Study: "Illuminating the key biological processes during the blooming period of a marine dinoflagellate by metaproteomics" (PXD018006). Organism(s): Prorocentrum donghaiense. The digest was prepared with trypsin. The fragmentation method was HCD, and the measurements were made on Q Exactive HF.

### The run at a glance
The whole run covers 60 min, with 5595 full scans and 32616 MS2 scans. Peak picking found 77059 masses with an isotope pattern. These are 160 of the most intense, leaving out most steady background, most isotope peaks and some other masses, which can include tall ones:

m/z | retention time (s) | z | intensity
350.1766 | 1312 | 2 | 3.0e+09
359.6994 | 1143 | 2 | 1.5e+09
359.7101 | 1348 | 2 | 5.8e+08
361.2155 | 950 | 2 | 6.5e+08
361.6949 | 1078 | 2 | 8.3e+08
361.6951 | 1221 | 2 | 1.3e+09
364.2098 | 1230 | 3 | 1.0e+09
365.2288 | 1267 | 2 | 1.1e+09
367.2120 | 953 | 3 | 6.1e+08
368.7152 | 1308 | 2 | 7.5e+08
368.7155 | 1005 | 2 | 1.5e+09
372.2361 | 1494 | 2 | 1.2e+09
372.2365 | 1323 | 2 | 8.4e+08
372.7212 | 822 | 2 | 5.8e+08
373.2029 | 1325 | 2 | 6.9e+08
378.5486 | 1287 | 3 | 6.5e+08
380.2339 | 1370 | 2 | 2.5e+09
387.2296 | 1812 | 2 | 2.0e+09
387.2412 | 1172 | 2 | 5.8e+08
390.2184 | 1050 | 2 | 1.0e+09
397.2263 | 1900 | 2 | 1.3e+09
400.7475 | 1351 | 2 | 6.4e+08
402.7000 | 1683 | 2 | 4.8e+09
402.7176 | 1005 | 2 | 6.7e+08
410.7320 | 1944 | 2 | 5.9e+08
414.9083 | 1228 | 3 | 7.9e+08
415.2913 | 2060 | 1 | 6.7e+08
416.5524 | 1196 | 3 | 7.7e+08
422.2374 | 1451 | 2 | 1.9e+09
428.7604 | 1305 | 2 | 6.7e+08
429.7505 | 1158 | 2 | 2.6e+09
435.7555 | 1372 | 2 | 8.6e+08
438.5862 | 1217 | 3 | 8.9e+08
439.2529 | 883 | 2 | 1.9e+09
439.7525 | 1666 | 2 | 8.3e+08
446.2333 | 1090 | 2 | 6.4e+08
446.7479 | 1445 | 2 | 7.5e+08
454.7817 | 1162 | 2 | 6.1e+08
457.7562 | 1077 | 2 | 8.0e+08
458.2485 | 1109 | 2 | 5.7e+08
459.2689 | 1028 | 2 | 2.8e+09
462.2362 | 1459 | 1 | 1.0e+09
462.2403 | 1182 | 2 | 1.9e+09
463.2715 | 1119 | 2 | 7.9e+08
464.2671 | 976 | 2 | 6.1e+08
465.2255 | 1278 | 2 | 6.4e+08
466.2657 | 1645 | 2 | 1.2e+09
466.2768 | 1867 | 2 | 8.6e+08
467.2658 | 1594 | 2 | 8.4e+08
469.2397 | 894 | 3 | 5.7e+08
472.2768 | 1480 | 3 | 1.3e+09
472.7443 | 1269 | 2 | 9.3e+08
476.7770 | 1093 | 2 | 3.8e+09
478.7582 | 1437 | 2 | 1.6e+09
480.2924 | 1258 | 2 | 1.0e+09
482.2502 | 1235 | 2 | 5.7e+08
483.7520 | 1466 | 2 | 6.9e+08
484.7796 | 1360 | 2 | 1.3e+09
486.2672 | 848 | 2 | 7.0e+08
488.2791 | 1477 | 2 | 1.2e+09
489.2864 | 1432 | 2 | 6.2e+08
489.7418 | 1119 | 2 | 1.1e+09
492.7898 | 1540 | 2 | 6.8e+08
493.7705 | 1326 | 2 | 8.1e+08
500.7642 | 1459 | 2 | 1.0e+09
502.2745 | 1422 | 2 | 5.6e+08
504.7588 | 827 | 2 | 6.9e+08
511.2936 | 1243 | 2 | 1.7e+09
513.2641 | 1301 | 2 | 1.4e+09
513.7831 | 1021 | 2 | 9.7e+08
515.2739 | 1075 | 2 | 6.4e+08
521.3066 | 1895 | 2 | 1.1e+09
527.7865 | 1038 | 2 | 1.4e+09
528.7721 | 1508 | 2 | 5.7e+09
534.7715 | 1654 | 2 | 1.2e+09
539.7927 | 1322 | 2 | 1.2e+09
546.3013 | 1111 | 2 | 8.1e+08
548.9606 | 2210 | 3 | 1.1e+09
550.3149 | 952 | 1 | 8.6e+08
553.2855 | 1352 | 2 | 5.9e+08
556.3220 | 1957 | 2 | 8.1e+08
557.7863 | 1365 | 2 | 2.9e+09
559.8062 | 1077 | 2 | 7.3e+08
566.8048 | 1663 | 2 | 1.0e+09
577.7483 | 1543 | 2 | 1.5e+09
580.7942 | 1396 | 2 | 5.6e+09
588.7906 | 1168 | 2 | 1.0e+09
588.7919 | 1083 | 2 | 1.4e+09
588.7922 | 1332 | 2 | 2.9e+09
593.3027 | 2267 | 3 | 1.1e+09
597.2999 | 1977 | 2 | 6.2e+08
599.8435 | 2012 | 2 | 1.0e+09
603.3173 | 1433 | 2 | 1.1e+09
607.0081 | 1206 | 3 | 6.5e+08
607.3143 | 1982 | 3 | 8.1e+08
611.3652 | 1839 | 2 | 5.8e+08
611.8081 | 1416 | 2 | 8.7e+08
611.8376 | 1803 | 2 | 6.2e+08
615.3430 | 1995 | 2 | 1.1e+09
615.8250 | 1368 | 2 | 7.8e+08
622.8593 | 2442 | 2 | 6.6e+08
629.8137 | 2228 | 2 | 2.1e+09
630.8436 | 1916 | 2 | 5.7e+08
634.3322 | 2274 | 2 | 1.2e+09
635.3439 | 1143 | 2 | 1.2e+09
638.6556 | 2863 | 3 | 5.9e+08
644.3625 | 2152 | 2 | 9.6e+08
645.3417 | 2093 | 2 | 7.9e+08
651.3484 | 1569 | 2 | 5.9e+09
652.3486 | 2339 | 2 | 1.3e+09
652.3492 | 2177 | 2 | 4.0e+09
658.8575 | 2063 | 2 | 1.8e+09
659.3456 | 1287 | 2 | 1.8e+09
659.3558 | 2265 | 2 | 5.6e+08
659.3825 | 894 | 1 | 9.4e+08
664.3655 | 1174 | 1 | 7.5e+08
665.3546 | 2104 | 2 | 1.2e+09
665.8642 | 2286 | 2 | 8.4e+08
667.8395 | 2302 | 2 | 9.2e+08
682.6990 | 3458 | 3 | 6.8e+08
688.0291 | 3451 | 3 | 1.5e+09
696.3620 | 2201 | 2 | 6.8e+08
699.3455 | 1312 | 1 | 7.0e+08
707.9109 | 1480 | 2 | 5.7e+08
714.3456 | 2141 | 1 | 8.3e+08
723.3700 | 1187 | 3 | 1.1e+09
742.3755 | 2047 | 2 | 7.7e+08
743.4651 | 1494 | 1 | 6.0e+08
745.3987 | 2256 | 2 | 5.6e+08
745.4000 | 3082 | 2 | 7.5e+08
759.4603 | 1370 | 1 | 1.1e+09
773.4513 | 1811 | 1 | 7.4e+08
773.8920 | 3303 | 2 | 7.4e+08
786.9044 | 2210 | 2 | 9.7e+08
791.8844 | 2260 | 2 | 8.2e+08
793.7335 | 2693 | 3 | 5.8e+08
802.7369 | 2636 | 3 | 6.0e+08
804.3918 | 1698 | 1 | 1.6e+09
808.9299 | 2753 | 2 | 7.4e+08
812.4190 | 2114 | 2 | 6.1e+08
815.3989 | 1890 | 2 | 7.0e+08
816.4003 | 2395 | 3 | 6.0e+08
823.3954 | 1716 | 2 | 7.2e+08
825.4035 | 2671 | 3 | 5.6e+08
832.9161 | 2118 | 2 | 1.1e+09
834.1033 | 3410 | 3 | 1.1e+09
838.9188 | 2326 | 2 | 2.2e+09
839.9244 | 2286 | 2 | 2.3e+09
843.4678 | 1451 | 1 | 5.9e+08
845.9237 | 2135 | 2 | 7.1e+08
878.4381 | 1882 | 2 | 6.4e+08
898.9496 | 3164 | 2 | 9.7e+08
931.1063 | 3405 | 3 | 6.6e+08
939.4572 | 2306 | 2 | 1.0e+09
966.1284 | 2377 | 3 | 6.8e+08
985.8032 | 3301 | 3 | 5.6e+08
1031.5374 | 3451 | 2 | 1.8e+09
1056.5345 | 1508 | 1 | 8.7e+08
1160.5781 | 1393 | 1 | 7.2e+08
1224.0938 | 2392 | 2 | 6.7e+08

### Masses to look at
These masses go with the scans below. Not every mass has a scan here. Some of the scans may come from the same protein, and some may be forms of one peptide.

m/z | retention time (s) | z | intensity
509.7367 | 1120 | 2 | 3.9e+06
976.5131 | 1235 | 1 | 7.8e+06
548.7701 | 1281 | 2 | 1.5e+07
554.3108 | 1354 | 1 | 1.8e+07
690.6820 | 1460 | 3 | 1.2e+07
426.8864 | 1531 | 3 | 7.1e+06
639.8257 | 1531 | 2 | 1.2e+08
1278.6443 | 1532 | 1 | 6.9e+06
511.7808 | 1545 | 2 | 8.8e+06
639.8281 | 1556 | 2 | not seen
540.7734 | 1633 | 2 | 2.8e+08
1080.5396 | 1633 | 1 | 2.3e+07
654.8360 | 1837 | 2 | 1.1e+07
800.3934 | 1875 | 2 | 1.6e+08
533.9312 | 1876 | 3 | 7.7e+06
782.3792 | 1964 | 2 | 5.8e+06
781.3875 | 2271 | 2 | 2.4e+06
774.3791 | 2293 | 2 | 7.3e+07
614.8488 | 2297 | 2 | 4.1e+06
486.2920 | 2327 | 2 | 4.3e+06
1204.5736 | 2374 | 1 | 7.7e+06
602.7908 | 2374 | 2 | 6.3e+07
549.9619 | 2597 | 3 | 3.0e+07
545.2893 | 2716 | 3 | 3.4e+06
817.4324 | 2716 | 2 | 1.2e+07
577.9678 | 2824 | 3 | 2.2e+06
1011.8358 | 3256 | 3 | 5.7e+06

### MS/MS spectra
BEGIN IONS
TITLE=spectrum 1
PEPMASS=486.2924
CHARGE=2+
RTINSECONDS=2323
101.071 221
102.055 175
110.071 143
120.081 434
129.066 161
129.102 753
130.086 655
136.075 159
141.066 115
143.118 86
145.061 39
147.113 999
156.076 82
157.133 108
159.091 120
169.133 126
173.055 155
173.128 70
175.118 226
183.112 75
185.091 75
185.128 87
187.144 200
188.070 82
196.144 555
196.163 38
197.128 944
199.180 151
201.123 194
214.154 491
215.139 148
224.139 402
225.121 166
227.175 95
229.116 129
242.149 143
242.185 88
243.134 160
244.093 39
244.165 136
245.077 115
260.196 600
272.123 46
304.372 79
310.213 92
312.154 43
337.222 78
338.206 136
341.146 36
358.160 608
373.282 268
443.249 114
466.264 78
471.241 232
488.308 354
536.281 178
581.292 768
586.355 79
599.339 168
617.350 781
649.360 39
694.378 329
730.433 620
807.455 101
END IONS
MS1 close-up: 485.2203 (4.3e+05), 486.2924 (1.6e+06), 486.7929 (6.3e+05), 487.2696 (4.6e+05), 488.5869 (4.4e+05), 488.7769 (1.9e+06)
Identified fragments:
101.071 → a1
102.055 → immonium E
129.102 → y1-H2O
130.086 → y1-NH3
147.113 → y1
199.180 → LI-CO internal
201.123 → DI-CO internal
214.154 → a2
215.139 → IE-CO internal
224.139 → b2-H2O
225.121 → b2-NH3
227.175 → LI internal
229.116 → DI internal
242.149 → b2
242.185 → y2-H2O
243.134 → IE internal
245.077 → ED internal
260.196 → y2
337.222 → b3-H2O
338.206 → b3-NH3
358.160 → IED internal
373.282 → y3
466.264 → b4-H2O
471.241 → LIED internal
488.308 → y4
581.292 → b5-H2O
599.339 → y5-H2O
617.350 → y5
694.378 → b6-H2O
730.433 → y6
807.455 → b7-H2O
Suggested sequence: QLIEDILK (99%)
Source protein: RRM domain-containing protein (PCOR1329_LOCUS389, A0ABN9PBC6, Prorocentrum cordatum)

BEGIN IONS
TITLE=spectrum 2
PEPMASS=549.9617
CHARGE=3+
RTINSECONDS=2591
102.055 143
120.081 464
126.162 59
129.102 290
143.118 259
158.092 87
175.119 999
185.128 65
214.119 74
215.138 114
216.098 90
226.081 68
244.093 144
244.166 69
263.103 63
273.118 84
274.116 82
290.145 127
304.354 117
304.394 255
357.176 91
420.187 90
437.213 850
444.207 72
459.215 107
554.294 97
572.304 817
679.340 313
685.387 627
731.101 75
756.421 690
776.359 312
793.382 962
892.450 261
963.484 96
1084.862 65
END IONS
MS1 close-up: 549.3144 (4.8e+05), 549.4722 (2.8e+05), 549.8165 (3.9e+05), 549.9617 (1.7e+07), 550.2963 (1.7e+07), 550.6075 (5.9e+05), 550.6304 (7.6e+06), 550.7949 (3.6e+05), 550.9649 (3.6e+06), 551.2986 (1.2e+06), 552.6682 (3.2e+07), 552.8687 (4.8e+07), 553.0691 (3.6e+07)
Identified fragments:
102.055 → immonium E
120.081 → immonium F
158.092 → y1-NH3
175.119 → y1
185.128 → LA internal
214.119 → VN internal
216.098 → NE-CO internal
226.081 → NE-H2O internal
244.093 → NE internal
263.103 → FD internal
273.118 → y2-NH3
290.145 → y2
357.176 → NEL internal
420.187 → y3-NH3
437.213 → y3
459.215 → b5
554.294 → b6-H2O
572.304 → b6
679.340 → y5
685.387 → b7
756.421 → b8
776.359 → y6-NH3
793.382 → y6
892.450 → y7
963.484 → y8
Suggested sequence: KSGGELLAVNELFDR (99%)
Source protein: 60S ribosomal protein L18a (PCOR1329_LOCUS72037, A0ABN9X3V5, Prorocentrum cordatum)

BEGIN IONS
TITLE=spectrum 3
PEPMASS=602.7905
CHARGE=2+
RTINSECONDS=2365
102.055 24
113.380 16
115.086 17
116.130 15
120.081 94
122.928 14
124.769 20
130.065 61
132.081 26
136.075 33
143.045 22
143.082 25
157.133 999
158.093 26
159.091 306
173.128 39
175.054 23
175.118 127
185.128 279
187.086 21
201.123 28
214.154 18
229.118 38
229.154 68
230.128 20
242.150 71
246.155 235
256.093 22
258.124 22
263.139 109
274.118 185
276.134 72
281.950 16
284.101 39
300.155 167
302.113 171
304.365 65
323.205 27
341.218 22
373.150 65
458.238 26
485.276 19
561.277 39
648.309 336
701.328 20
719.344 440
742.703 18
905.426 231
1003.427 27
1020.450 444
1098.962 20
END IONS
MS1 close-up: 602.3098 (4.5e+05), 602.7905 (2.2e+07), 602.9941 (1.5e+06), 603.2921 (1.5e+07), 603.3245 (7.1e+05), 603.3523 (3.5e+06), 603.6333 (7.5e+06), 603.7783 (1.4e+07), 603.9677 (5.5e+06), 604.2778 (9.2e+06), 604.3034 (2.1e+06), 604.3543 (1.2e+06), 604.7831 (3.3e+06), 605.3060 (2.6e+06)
Identified fragments:
102.055 → immonium E
157.133 → a2
158.093 → y1-NH3
159.091 → immonium W
175.118 → y1
185.128 → b2
201.123 → ID-CO internal
229.118 → ID internal
230.128 → WA-CO internal
246.155 → y2
258.124 → WA internal
274.118 → SW internal
300.155 → b3
302.113 → DW internal
373.150 → DWA internal
561.277 → y4
648.309 → y5
701.328 → y6-H2O
719.344 → y6
905.426 → y7
1003.427 → y8-NH3
1020.450 → y8
Suggested sequence: AIDWASWEAR (99%)
Source protein: Uncharacterized protein (PCOR1329_LOCUS83989, A0ABN9YA89, Prorocentrum cordatum)

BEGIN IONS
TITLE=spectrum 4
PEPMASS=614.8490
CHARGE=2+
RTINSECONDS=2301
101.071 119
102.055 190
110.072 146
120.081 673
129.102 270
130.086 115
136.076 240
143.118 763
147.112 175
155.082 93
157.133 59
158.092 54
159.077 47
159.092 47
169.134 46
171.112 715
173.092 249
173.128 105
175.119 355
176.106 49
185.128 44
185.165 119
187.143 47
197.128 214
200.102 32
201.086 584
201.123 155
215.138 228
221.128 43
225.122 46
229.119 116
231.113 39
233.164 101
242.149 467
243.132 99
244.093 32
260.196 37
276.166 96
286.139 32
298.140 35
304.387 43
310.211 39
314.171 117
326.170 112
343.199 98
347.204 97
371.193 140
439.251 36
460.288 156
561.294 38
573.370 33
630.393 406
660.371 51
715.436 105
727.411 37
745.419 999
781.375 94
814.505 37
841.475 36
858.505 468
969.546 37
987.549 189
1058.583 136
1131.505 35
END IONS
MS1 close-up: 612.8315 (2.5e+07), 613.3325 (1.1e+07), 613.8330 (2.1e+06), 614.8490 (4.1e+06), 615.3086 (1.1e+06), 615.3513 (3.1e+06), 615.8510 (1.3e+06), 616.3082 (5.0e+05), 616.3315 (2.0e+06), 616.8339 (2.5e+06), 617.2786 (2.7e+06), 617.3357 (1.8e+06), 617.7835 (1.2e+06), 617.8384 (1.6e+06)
Identified fragments:
102.055 → immonium E
143.118 → a2
155.082 → AT-H2O internal
157.133 → LA-CO internal
158.092 → y1-NH3
171.112 → b2
173.092 → AT internal
175.119 → y1
185.128 → LA internal
201.086 → AE internal
201.123 → LN[Deamidated]-CO internal
215.138 → EL-CO internal
225.122 → EL-H2O internal
229.119 → LN[Deamidated] internal
242.149 → b3
243.132 → EL internal
276.166 → y2
286.139 → LN[Deamidated]G internal
314.171 → LAE internal
343.199 → a4
347.204 → y3
371.193 → b4
460.288 → y4
573.370 → y5
630.393 → y6
727.411 → y7-H2O
745.419 → y7
841.475 → y8-NH3
858.505 → y8
987.549 → y9
1058.583 → y10
Suggested sequence: GLAELN[Deamidated]GLLATR (99%)
Source protein: Uncharacterized protein (PCOR1329_LOCUS40354, A0ABN9TMP5, Prorocentrum cordatum)

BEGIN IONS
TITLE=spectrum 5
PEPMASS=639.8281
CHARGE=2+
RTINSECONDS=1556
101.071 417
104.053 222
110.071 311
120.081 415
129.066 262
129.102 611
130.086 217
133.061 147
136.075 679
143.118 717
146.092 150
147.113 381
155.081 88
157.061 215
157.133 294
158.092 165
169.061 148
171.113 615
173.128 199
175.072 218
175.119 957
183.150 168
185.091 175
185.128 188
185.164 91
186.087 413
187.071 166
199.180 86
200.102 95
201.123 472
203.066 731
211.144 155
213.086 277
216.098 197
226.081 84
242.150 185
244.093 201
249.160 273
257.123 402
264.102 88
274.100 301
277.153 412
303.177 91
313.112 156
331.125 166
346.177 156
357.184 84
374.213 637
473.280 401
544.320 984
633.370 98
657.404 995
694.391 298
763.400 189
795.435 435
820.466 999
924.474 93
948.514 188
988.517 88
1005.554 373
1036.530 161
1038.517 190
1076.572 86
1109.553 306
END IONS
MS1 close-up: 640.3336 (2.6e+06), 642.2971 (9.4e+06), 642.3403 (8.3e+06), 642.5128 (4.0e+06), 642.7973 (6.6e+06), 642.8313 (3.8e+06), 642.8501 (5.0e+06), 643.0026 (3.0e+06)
Identified fragments:
101.071 → immonium Q
129.066 → AG internal
136.075 → immonium Y
143.118 → AV-CO internal
157.133 → LA-CO internal
158.092 → y1-NH3
171.113 → AV internal
175.072 → a2
175.119 → y1
185.128 → LA internal
186.087 → GQ internal
187.071 → DA internal
200.102 → AQ internal
203.066 → b2
242.150 → AVA internal
244.093 → DAG internal
249.160 → YL-CO internal
257.123 → AGQ internal
274.100 → b3
277.153 → YL internal
303.177 → y2
313.112 → b4-H2O
331.125 → b4
357.184 → y3-NH3
374.213 → y3
473.280 → y4
544.320 → y5
657.404 → y6
820.466 → y7
948.514 → y8
988.517 → y9-NH3
1005.554 → y9
1076.572 → y10
Suggested sequence: SDAGQYLAVAQR (99%)
Source protein: Photosynthesis system II assembly factor Ycf48/Hcf136-like domain-containing protein (PCOR1329_LOCUS42179, A0ABN9TTD9, Prorocentrum cordatum)

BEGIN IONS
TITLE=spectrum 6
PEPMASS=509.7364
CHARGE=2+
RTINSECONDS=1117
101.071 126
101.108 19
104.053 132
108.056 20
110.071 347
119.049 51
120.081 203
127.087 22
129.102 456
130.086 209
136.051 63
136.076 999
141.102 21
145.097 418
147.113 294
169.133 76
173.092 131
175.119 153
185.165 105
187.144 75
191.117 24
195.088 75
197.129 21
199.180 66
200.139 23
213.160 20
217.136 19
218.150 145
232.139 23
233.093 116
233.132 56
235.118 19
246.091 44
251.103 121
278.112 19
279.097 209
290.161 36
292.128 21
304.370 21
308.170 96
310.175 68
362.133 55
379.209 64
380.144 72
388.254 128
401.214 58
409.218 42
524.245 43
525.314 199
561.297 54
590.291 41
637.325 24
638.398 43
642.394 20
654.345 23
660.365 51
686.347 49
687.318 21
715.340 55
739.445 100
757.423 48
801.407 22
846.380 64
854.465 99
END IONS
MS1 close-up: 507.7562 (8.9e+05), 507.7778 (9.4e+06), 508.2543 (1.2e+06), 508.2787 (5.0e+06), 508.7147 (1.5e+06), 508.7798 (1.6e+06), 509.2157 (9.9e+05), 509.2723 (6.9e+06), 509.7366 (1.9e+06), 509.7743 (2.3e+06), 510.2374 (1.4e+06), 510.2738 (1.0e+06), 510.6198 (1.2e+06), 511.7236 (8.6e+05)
Identified fragments:
101.071 → immonium Q
101.108 → immonium K
104.053 → immonium M
129.102 → y1-H2O
130.086 → y1-NH3
136.076 → immonium Y
145.097 → a2
147.113 → y1
173.092 → b2
310.175 → y2
715.340 → y5
846.380 → y6
Suggested sequence: TAMNYQYK (95%)
Source protein: Uncharacterized protein (PCOR1329_LOCUS66095, A0ABN9WFP2, Prorocentrum cordatum)

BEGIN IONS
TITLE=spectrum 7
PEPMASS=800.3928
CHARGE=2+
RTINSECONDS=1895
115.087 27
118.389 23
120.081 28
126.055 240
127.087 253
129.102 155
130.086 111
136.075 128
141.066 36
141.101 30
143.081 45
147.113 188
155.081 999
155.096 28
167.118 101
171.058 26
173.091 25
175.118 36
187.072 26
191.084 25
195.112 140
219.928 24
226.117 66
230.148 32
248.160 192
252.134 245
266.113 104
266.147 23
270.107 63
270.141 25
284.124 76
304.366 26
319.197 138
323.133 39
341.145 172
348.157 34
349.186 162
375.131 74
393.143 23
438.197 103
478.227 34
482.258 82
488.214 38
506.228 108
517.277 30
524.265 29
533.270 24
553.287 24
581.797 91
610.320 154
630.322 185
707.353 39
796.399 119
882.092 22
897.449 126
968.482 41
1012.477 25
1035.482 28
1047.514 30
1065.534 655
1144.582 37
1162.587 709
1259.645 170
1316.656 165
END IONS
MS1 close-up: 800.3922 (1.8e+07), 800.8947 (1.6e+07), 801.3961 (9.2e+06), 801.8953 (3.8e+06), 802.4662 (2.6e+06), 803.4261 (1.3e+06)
Identified fragments:
127.087 → PG-CO internal
129.102 → y1-H2O
130.086 → y1-NH3
136.075 → immonium Y
147.113 → y1
155.081 → PG internal
167.118 → PP-CO internal
173.091 → AT internal
187.072 → b2
195.112 → PP internal
230.148 → y2-H2O
248.160 → y2
252.134 → PGP internal
266.113 → b3-H2O
270.107 → DPG internal
284.124 → b3
319.197 → y3
323.133 → b4-H2O
341.145 → b4
349.186 → PGPP internal
438.197 → b5
482.258 → y4
517.277 → PGPPPA internal
524.265 → y10-H2O++
533.270 → y10++
581.797 → y11++
610.320 → y6
630.322 → y12++
707.353 → y14++
796.399 → y7
897.449 → y8
968.482 → y9
1047.514 → y10-H2O
1065.534 → y10
1144.582 → y11-H2O
1162.587 → y11
1259.645 → y12
1316.656 → y13
Suggested sequence: ADPGPPPATWGAYATK (99%)
Source protein: C3H1-type domain-containing protein (PCOR1329_LOCUS59552, A0ABN9VP21, Prorocentrum cordatum)

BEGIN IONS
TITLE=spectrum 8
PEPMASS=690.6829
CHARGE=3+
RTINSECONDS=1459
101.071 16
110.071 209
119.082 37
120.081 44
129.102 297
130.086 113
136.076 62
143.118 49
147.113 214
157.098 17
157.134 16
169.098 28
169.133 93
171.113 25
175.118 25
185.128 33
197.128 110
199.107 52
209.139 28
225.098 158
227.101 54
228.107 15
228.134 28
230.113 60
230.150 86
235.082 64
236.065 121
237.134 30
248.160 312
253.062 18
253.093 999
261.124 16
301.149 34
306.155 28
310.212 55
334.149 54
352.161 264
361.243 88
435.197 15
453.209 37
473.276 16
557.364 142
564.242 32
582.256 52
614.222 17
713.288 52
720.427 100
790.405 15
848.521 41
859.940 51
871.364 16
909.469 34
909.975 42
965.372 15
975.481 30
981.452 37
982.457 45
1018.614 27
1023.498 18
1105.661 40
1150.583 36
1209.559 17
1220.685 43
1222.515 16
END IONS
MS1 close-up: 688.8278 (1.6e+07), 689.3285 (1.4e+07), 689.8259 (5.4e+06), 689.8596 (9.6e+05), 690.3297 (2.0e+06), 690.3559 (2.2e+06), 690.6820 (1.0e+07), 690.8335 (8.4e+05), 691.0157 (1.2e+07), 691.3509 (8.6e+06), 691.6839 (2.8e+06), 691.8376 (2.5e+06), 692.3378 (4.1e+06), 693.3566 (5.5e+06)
Identified fragments:
110.071 → immonium H
129.102 → y1-H2O
130.086 → y1-NH3
136.076 → immonium Y
143.118 → GL-CO internal
147.113 → y1
169.133 → PV-CO internal
171.113 → GL internal
197.128 → PV internal
209.139 → HV-CO internal
225.098 → a2
230.150 → y2-H2O
235.082 → b2-H2O
237.134 → HV internal
248.160 → y2
253.093 → b2
261.124 → YP internal
310.212 → PVI internal
334.149 → b3-H2O
352.161 → b3
361.243 → y3
435.197 → b4-H2O
453.209 → b4
473.276 → YPVI internal
557.364 → y5
564.242 → b5-H2O
582.256 → b5
713.288 → b6
720.427 → y6
848.521 → y7
859.940 → y15++
909.469 → y16++
909.975 → y16++ isotope
965.372 → b8
1105.661 → y10
1220.685 → y11
1222.515 → b11
Suggested sequence: DHVTEMHDSGLKYPVITK (99%)
Source protein: 60S ribosomal protein L18a (PCOR1329_LOCUS72037, A0ABN9X3V5, Prorocentrum cordatum)

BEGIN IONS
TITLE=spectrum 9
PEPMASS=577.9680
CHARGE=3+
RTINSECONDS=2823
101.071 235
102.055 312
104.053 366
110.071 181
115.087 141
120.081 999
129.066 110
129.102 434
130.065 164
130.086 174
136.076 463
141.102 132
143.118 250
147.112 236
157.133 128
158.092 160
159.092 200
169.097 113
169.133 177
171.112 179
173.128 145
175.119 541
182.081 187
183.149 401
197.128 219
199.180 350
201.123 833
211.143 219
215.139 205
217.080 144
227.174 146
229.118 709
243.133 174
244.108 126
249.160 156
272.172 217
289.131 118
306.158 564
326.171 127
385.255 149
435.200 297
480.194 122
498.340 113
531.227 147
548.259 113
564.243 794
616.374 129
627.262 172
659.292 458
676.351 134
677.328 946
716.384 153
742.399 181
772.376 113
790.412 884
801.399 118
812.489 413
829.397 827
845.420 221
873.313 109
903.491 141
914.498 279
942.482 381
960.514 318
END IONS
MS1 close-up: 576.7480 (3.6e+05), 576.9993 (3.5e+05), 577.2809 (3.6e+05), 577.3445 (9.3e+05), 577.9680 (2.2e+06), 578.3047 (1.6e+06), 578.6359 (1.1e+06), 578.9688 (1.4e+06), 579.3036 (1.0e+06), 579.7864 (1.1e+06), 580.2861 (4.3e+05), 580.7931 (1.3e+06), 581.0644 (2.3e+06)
Identified fragments:
101.071 → immonium Q
102.055 → immonium E
104.053 → immonium M
158.092 → y1-NH3
175.119 → y1
289.131 → y2-NH3
306.158 → y2
435.200 → y3
564.243 → y4
659.292 → b6
677.328 → y5
772.376 → b7
790.412 → y6
801.399 → a8
829.397 → b8
903.491 → y7
942.482 → b9
960.514 → y8
Suggested sequence: GRGEMQLGILIEEMR (99%)
Source protein: Translational GTPase TypA (PCOR1329_LOCUS23233, A0ABN9RYE2, Prorocentrum cordatum)

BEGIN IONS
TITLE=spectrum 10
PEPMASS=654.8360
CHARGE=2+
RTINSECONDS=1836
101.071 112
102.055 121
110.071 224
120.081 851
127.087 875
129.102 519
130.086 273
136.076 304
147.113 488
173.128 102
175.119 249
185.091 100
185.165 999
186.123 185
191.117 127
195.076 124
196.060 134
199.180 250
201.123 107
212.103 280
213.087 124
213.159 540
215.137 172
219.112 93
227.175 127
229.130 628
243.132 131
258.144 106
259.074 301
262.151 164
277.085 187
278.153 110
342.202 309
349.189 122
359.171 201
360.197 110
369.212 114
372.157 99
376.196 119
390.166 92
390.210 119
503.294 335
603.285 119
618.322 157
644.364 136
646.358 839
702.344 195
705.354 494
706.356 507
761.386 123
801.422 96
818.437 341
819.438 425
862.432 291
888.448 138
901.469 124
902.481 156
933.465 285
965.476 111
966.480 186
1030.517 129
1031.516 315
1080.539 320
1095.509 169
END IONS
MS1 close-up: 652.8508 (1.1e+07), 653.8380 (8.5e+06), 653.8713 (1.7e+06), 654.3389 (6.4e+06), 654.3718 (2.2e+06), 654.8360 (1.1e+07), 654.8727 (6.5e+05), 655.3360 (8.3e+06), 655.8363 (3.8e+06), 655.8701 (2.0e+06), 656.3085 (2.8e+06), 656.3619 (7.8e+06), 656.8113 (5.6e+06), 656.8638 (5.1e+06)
Identified fragments:
120.081 → immonium F
129.102 → y1-H2O
130.086 → y1-NH3
147.113 → y1
212.103 → b2-NH3
229.130 → b2
278.153 → y2
349.189 → y3
359.171 → b3-NH3
369.212 → PSLA internal
376.196 → b3
390.210 → K[Carbamyl]FA internal
646.358 → y6
761.386 → y7
862.432 → y8
933.465 → y9
1031.516 → b10
1080.539 → y10
Suggested sequence: GK[Carbamyl]FATDPSLAMK (50%); else [Carbamyl]-GKFATDPSLAMK (40%)
Source protein: 60S ribosomal protein L18a (PCOR1329_LOCUS72037, A0ABN9X3V5, Prorocentrum cordatum)

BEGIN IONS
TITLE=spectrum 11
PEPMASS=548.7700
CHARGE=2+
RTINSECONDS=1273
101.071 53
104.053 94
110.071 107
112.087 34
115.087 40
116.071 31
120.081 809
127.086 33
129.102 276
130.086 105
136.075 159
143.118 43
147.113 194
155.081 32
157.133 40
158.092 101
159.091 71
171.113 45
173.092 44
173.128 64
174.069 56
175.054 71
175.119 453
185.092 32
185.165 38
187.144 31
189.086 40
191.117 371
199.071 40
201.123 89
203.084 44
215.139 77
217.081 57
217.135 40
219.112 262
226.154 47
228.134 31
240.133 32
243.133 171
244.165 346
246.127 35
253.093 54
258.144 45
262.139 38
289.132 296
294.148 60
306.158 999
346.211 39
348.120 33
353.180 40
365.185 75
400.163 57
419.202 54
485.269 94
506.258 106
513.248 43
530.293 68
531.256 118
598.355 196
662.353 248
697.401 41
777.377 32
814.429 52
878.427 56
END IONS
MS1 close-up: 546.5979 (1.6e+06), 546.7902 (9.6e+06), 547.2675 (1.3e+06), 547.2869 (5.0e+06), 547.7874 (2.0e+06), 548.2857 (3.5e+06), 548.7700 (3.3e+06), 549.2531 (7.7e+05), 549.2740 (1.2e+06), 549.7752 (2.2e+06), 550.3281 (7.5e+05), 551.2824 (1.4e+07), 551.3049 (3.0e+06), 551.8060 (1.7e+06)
Identified fragments:
104.053 → immonium M
120.081 → immonium F
129.102 → y1-H2O
130.086 → y1-NH3
147.113 → y1
191.117 → a2
219.112 → b2
365.185 → y3
662.353 → y6
777.377 → y7
878.427 → y8
Suggested sequence: FATDPSLSMK (45%); else FATDPSLAM[Oxidation]K (30%)

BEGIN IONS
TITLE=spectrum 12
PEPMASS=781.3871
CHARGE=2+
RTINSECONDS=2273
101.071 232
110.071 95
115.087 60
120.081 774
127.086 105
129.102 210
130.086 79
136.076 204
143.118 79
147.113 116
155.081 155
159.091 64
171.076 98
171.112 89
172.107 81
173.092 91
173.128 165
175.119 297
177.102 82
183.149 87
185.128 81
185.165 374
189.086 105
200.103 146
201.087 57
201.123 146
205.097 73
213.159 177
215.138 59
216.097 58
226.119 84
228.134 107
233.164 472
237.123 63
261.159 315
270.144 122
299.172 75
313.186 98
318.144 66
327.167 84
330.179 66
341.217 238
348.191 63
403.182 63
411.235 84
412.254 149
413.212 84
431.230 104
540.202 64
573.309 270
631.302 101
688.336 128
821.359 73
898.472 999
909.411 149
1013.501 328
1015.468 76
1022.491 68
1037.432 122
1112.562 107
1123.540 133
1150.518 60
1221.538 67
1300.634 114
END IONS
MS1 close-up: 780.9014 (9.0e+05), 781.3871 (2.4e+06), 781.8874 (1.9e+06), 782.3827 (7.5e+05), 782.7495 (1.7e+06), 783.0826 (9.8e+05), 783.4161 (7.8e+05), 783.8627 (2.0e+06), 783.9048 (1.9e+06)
Identified fragments:
120.081 → immonium F
127.086 → a2
155.081 → b2
175.119 → y1
226.119 → b3
631.302 → y5
909.411 → y7
1022.491 → y8
1123.540 → y9
Suggested sequence: GPAGGVTIFMPTEER (99%)
Source protein: a variant or close relative of WW domain-containing protein (PCOR1329_LOCUS37123, A0ABN9TA95, Prorocentrum cordatum)

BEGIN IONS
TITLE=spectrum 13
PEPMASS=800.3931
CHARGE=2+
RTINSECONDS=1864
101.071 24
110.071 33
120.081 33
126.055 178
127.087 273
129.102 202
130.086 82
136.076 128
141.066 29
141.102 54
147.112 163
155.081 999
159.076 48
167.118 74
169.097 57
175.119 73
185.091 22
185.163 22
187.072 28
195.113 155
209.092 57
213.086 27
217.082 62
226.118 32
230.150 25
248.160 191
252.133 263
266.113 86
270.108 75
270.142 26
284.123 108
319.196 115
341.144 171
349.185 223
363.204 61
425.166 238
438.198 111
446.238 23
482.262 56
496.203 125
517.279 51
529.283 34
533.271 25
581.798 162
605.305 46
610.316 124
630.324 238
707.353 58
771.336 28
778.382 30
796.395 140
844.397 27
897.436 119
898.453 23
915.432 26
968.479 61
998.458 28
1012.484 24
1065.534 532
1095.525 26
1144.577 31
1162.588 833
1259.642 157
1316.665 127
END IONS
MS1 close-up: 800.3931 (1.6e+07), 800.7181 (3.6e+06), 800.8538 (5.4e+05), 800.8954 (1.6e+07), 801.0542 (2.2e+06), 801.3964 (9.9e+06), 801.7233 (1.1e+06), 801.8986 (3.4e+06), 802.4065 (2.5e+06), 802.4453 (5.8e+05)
Same precursor as scan 7. The peaks in common include scan 7's y10, y10++, y11, y11++, y12, y12++, y13 and y14++.
Identified fragments:
127.087 → PG-CO internal
129.102 → y1-H2O
130.086 → y1-NH3
136.076 → immonium Y
141.102 → PA-CO internal
147.112 → y1
155.081 → PG internal
159.076 → a2
167.118 → PP-CO internal
169.097 → PA internal
185.091 → DP-CO internal
187.072 → b2
195.113 → PP internal
213.086 → DP internal
230.150 → y2-H2O
248.160 → y2
252.133 → PGP internal
266.113 → b3-H2O
270.108 → DPG internal
270.142 → PAT internal
284.123 → b3
319.196 → y3
341.144 → b4
349.185 → PGPP internal
363.204 → PPPA internal
438.198 → b5
446.238 → PGPPP internal
482.262 → y4
517.279 → PGPPPA internal
533.271 → y10++
581.798 → y11++
610.316 → y6
630.324 → y12++
707.353 → y14++
778.382 → y7-H2O
796.395 → y7
897.436 → y8
968.479 → y9
1065.534 → y10
1144.577 → y11-H2O
1162.588 → y11
1259.642 → y12
1316.665 → y13
Suggested sequence: ADPGPPPATWGAYATK (99%)
Source protein: C3H1-type domain-containing protein (PCOR1329_LOCUS59552, A0ABN9VP21, Prorocentrum cordatum)

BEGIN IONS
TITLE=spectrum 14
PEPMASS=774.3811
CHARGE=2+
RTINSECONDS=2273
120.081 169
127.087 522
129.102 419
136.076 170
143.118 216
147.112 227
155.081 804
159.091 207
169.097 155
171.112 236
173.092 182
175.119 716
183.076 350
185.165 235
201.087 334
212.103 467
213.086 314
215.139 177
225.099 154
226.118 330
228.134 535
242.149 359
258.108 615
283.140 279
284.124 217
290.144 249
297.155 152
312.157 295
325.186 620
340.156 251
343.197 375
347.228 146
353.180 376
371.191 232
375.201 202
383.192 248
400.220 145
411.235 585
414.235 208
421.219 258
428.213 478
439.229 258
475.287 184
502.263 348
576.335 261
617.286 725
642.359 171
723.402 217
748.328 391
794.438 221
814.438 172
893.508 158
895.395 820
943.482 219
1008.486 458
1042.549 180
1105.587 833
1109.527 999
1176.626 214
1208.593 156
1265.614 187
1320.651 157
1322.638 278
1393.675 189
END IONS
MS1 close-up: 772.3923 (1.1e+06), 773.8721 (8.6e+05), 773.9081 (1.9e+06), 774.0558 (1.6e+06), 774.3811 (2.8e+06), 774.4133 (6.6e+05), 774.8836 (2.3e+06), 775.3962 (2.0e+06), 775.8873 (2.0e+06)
Identified fragments:
120.081 → immonium F
127.087 → a2
155.081 → b2
175.119 → y1
226.118 → b3
283.140 → b4
290.144 → y2
411.235 → a6
421.219 → b6-H2O
439.229 → b6
617.286 → y5
748.328 → y6
895.395 → y7
1008.486 → y8
1109.527 → y9
1208.593 → y10
1265.614 → y11
1322.638 → y12
1393.675 → y13
Suggested sequence: GPAGGVTIFMPTEDR (99%)
Source protein: WW domain-containing protein (PCOR1329_LOCUS37123, A0ABN9TA95, Prorocentrum cordatum)

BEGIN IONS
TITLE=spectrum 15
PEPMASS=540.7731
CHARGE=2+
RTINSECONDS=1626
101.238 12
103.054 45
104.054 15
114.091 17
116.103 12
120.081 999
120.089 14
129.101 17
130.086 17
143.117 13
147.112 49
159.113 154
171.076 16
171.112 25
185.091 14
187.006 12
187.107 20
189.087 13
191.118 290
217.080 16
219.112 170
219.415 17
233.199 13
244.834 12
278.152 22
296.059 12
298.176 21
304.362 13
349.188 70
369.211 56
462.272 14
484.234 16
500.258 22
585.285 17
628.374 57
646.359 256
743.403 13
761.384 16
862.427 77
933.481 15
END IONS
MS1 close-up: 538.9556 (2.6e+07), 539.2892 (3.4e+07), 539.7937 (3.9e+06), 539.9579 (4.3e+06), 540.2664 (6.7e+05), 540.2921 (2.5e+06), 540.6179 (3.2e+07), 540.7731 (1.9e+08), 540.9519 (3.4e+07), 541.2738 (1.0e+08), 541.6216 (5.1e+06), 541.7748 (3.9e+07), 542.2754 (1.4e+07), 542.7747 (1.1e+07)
Identified fragments:
104.054 → immonium M
120.081 → immonium F
129.101 → y1-H2O
130.086 → y1-NH3
147.112 → y1
185.091 → PS internal
189.087 → TD-CO internal
191.118 → a2
217.080 → TD internal
219.112 → b2
278.152 → y2
298.176 → PSL internal
349.188 → y3
369.211 → PSLA internal
462.272 → y4
646.359 → y6
761.384 → y7
862.427 → y8
Suggested sequence: FATDPSLAMK (99%)
Source protein: 60S ribosomal protein L18a (PCOR1329_LOCUS72037, A0ABN9X3V5, Prorocentrum cordatum)

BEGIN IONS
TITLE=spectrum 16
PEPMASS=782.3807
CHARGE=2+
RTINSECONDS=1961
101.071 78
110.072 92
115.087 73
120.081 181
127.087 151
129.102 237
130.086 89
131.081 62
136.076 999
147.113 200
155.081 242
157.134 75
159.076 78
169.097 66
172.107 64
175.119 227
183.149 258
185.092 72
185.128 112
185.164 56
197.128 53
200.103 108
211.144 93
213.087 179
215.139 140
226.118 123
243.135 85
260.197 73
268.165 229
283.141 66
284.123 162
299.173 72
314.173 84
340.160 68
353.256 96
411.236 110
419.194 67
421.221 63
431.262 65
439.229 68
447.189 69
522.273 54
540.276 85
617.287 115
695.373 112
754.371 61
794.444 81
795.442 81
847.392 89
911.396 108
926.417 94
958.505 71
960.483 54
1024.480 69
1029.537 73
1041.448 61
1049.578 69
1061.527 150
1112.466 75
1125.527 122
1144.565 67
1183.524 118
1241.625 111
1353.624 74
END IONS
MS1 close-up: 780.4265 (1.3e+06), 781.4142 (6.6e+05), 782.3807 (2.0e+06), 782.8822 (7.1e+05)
Compared with scan 14, the neutral mass is about 16.00 Da heavier. Shared peaks include scan 14's b2, b3, b4, b6, y1 and y5. Shifted by that mass: that scan's y7 to 911.396, y8 to 1024.480, y9 to 1125.527.
Identified fragments:
120.081 → immonium F
127.087 → a2
155.081 → b2
175.119 → y1
226.118 → b3
283.141 → b4
340.160 → b5
411.236 → a6
419.194 → y3
421.221 → b6-H2O
439.229 → b6
447.189 → y7-H2O++
522.273 → b7-H2O
540.276 → b7
617.287 → y5
847.392 → y7-CH4SO
911.396 → y7
960.483 → y8-CH4SO
1024.480 → y8
1061.527 → y9-CH4SO
1125.527 → y9
Suggested sequence: GPAGGVTIFM[Oxidation]PTEDR (99%)
Source protein: WW domain-containing protein (PCOR1329_LOCUS37123, A0ABN9TA95, Prorocentrum cordatum)

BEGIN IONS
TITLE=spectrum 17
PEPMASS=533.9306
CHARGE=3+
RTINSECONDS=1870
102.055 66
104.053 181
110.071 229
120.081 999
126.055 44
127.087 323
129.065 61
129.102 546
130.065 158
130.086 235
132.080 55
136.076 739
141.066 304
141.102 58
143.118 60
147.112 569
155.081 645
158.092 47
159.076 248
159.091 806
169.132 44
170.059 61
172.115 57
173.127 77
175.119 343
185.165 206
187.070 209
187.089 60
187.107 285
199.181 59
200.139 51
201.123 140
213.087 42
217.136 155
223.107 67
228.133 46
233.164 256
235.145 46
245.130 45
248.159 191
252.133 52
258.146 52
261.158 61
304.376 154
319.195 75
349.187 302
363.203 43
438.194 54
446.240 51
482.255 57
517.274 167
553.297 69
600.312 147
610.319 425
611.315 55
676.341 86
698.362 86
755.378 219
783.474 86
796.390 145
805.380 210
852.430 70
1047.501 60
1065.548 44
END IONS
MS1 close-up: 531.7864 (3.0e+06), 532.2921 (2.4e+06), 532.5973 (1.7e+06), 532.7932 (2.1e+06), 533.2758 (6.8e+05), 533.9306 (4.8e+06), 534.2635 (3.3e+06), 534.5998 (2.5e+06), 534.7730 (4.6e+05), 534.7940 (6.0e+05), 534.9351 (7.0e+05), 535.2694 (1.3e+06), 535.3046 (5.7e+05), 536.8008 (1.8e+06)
Same neutral mass as scan 7, in a different charge state and at about the same time. Shared peaks include that scan's b5, y1, y2, y3, y4, y6, y7 and y10.
Identified fragments:
129.102 → y1-H2O
130.086 → y1-NH3
136.076 → immonium Y
147.112 → y1
159.076 → a2
159.091 → immonium W
187.070 → b2
248.159 → y2
252.133 → PGP internal
319.195 → y3
349.187 → PGPP internal
363.203 → PPPA internal
438.194 → b5
446.240 → PGPPP internal
482.255 → y4
517.274 → PGPPPA internal
553.297 → y5
610.319 → y6
698.362 → y14-H2O++
796.390 → y7
1047.501 → b11
1065.548 → y10
Suggested sequence: ADPGPPPATWGAYATK (99%)
Source protein: C3H1-type domain-containing protein (PCOR1329_LOCUS59552, A0ABN9VP21, Prorocentrum cordatum)

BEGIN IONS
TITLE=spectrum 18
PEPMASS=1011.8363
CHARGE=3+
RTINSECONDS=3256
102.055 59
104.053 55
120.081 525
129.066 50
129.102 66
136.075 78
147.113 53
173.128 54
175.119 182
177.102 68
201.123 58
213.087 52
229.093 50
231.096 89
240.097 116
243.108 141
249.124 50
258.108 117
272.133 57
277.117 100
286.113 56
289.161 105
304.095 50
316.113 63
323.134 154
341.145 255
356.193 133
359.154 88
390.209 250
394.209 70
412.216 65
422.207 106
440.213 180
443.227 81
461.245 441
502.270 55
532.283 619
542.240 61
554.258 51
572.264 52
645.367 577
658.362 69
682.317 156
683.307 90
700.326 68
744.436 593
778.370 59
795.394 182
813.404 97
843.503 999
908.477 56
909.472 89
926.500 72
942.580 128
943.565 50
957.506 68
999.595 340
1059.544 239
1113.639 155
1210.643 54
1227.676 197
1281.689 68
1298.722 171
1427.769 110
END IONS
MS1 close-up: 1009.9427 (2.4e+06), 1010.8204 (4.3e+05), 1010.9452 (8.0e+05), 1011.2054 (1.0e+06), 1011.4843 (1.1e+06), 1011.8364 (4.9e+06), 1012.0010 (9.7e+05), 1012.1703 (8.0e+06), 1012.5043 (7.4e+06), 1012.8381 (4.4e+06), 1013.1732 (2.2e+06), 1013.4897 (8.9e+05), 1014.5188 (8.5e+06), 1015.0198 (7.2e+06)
Identified fragments:
102.055 → a1
104.053 → immonium M
120.081 → immonium F
173.128 → TV-CO internal
175.119 → y1
201.123 → TV internal
213.087 → TE-H2O internal
229.093 → NN internal
231.096 → TE internal
240.097 → b2-H2O
243.108 → NQ internal
249.124 → FE-CO internal
258.108 → b2
272.133 → y2-NH3
277.117 → FE internal
286.113 → NNG internal
289.161 → y2
304.095 → MDG internal
341.145 → b3-H2O
356.193 → NQL internal
359.154 → b3
390.209 → y3
440.213 → b4-H2O
443.227 → QTVN internal
461.245 → y4
532.283 → y5
554.258 → b5-H2O
572.264 → b5
645.367 → y6
682.317 → b6-H2O
683.307 → b6-NH3
700.326 → b6
744.436 → y7
795.394 → b7-H2O
813.404 → b7
843.503 → y8
908.477 → b8-H2O
909.472 → b8-NH3
926.500 → b8
942.580 → y9
999.595 → y10
1113.639 → y11
1210.643 → y12-NH3
1227.676 → y12
1281.689 → y13-NH3
1298.722 → y13
1427.769 → y14
Suggested sequence: EQTVNQLLTEMDGFEANNGVVVLAATNR (99%)
Source protein: WW domain-containing protein (PCOR1329_LOCUS37123, A0ABN9TA95, Prorocentrum cordatum)

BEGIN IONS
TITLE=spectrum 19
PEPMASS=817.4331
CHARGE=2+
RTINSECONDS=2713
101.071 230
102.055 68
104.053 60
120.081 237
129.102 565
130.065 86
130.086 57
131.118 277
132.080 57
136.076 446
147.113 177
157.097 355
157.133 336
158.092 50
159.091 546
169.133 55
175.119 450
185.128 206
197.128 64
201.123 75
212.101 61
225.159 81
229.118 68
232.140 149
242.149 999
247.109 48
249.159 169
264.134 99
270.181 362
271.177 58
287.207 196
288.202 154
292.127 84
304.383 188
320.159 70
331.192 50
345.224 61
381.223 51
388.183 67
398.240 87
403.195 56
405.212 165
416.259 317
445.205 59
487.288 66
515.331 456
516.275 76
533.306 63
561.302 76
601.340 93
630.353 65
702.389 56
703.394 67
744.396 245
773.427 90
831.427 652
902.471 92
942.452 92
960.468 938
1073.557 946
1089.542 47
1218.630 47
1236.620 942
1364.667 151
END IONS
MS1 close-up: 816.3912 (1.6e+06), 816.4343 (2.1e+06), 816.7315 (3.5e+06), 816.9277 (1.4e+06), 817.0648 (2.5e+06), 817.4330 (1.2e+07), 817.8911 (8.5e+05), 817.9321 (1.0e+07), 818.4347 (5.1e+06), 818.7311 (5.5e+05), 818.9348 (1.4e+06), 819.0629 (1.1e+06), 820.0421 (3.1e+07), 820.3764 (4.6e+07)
Identified fragments:
101.071 → immonium Q
102.055 → immonium E
129.102 → a2
136.076 → immonium Y
157.097 → b2
158.092 → y1-NH3
175.119 → y1
242.149 → LQ internal
264.134 → QY-CO internal
270.181 → b3
271.177 → y2-NH3
288.202 → y2
292.127 → QY internal
398.240 → b4
405.212 → LQY internal
416.259 → y3
515.331 → y4
533.306 → a5
561.302 → b5
630.353 → y5
744.396 → y6
831.427 → y7
942.452 → y8-H2O
960.468 → y8
1073.557 → y9
1236.620 → y10
1364.667 → y11
Suggested sequence: GVLQYLESNDVQIR (99%)
Source protein: Uncharacterized protein (PCOR1329_LOCUS46596, A0ABN9UA07, Prorocentrum cordatum)

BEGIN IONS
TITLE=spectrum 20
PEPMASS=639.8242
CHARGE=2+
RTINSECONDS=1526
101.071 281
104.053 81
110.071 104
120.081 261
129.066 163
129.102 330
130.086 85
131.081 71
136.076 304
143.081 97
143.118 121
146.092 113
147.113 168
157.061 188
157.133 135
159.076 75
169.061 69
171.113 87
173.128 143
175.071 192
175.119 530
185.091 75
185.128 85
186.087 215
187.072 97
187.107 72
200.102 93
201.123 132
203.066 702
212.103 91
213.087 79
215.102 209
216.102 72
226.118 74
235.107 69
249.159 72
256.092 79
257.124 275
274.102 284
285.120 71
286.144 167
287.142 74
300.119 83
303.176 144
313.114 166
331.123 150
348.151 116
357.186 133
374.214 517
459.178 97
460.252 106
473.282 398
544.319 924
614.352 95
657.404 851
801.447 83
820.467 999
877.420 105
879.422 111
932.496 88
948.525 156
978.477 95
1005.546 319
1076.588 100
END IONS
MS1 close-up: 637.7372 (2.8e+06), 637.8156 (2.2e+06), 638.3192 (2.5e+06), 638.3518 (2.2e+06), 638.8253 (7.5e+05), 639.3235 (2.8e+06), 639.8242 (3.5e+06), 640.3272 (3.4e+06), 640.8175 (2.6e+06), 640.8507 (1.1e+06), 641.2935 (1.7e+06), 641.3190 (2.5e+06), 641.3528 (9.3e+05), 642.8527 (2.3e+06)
Same precursor as scan 5. Shared peaks include scan 5's y3, y4, y5, y6, y7, y8, y9 and y10.
Identified fragments:
101.071 → immonium Q
129.066 → AG internal
136.076 → immonium Y
143.118 → AV-CO internal
157.133 → LA-CO internal
159.076 → DA-CO internal
171.113 → AV internal
175.071 → a2
175.119 → y1
185.128 → LA internal
186.087 → GQ internal
187.072 → DA internal
200.102 → AQ internal
203.066 → b2
256.092 → b3-H2O
257.124 → AGQ internal
274.102 → b3
303.176 → y2
313.114 → b4-H2O
331.123 → b4
357.186 → y3-NH3
374.214 → y3
459.178 → b5
473.282 → y4
544.319 → y5
657.404 → y6
820.467 → y7
948.525 → y8
1005.546 → y9
1076.588 → y10
Suggested sequence: SDAGQYLAVAQR (99%)
Source protein: Photosynthesis system II assembly factor Ycf48/Hcf136-like domain-containing protein (PCOR1329_LOCUS42179, A0ABN9TTD9, Prorocentrum cordatum)

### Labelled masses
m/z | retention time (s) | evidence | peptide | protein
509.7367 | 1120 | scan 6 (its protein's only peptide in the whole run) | TAMNYQYK | Uncharacterized protein (A0ABN9WFP2) (rests on one peptide)
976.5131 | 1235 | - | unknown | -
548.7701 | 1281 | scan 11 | FATDPSLSMK (only a guess) | -
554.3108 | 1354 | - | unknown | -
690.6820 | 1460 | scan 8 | DHVTEMHDSGLKYPVITK | 60S ribosomal protein L18a (A0ABN9X3V5)
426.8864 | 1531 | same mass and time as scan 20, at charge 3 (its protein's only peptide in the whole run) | SDAGQYLAVAQR | Photosynthesis system II assembly factor Ycf48/Hcf136-like domain-containing protein (A0ABN9TTD9) (rests on one peptide)
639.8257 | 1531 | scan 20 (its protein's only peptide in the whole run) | SDAGQYLAVAQR | Photosynthesis system II assembly factor Ycf48/Hcf136-like domain-containing protein (A0ABN9TTD9) (rests on one peptide)
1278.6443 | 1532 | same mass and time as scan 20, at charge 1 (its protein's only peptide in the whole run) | SDAGQYLAVAQR | Photosynthesis system II assembly factor Ycf48/Hcf136-like domain-containing protein (A0ABN9TTD9) (rests on one peptide)
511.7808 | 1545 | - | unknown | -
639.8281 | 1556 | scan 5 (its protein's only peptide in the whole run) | SDAGQYLAVAQR | Photosynthesis system II assembly factor Ycf48/Hcf136-like domain-containing protein (A0ABN9TTD9) (rests on one peptide)
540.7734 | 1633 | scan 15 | FATDPSLAMK | 60S ribosomal protein L18a (A0ABN9X3V5)
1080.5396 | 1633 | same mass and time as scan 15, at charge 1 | FATDPSLAMK | 60S ribosomal protein L18a (A0ABN9X3V5)
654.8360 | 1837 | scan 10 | GK[Carbamyl]FATDPSLAMK (site uncertain) | 60S ribosomal protein L18a (A0ABN9X3V5)
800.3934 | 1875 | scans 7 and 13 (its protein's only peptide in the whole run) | ADPGPPPATWGAYATK | C3H1-type domain-containing protein (A0ABN9VP21) (rests on one peptide)
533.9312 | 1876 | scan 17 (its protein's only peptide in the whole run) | ADPGPPPATWGAYATK | C3H1-type domain-containing protein (A0ABN9VP21) (rests on one peptide)
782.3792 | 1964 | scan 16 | GPAGGVTIFM[Oxidation]PTEDR | WW domain-containing protein (A0ABN9TA95)
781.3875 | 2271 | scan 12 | GPAGGVTIFMPTEER | a variant or close relative of WW domain-containing protein (A0ABN9TA95)
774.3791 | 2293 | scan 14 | GPAGGVTIFMPTEDR | WW domain-containing protein (A0ABN9TA95)
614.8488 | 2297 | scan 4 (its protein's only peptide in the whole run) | GLAELN[Deamidated]GLLATR | Uncharacterized protein (A0ABN9TMP5) (rests on one peptide)
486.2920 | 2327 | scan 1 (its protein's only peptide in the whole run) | QLIEDILK | RRM domain-containing protein (A0ABN9PBC6) (rests on one peptide)
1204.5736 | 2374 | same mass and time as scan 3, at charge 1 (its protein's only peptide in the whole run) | AIDWASWEAR | Uncharacterized protein (A0ABN9YA89) (rests on one peptide)
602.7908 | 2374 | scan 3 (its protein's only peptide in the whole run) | AIDWASWEAR | Uncharacterized protein (A0ABN9YA89) (rests on one peptide)
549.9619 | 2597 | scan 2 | KSGGELLAVNELFDR | 60S ribosomal protein L18a (A0ABN9X3V5)
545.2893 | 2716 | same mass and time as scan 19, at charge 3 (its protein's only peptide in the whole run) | GVLQYLESNDVQIR | Uncharacterized protein (A0ABN9UA07) (rests on one peptide)
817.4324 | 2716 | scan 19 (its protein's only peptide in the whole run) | GVLQYLESNDVQIR | Uncharacterized protein (A0ABN9UA07) (rests on one peptide)
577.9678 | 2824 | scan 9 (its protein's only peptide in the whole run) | GRGEMQLGILIEEMR | Translational GTPase TypA (A0ABN9RYE2) (rests on one peptide)
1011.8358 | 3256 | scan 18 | EQTVNQLLTEMDGFEANNGVVVLAATNR | WW domain-containing protein (A0ABN9TA95)

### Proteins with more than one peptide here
- Scans 2, 8, 10 and 15: 4 peptides of 60S ribosomal protein L18a (PCOR1329_LOCUS72037, A0ABN9X3V5, Prorocentrum cordatum). These scans cover residues 2-13, 63-77 and 147-164 of its 940 residues.
- Scans 12, 14, 16 and 18: 3 peptides of WW domain-containing protein (PCOR1329_LOCUS37123, A0ABN9TA95, Prorocentrum cordatum) or of its close relatives.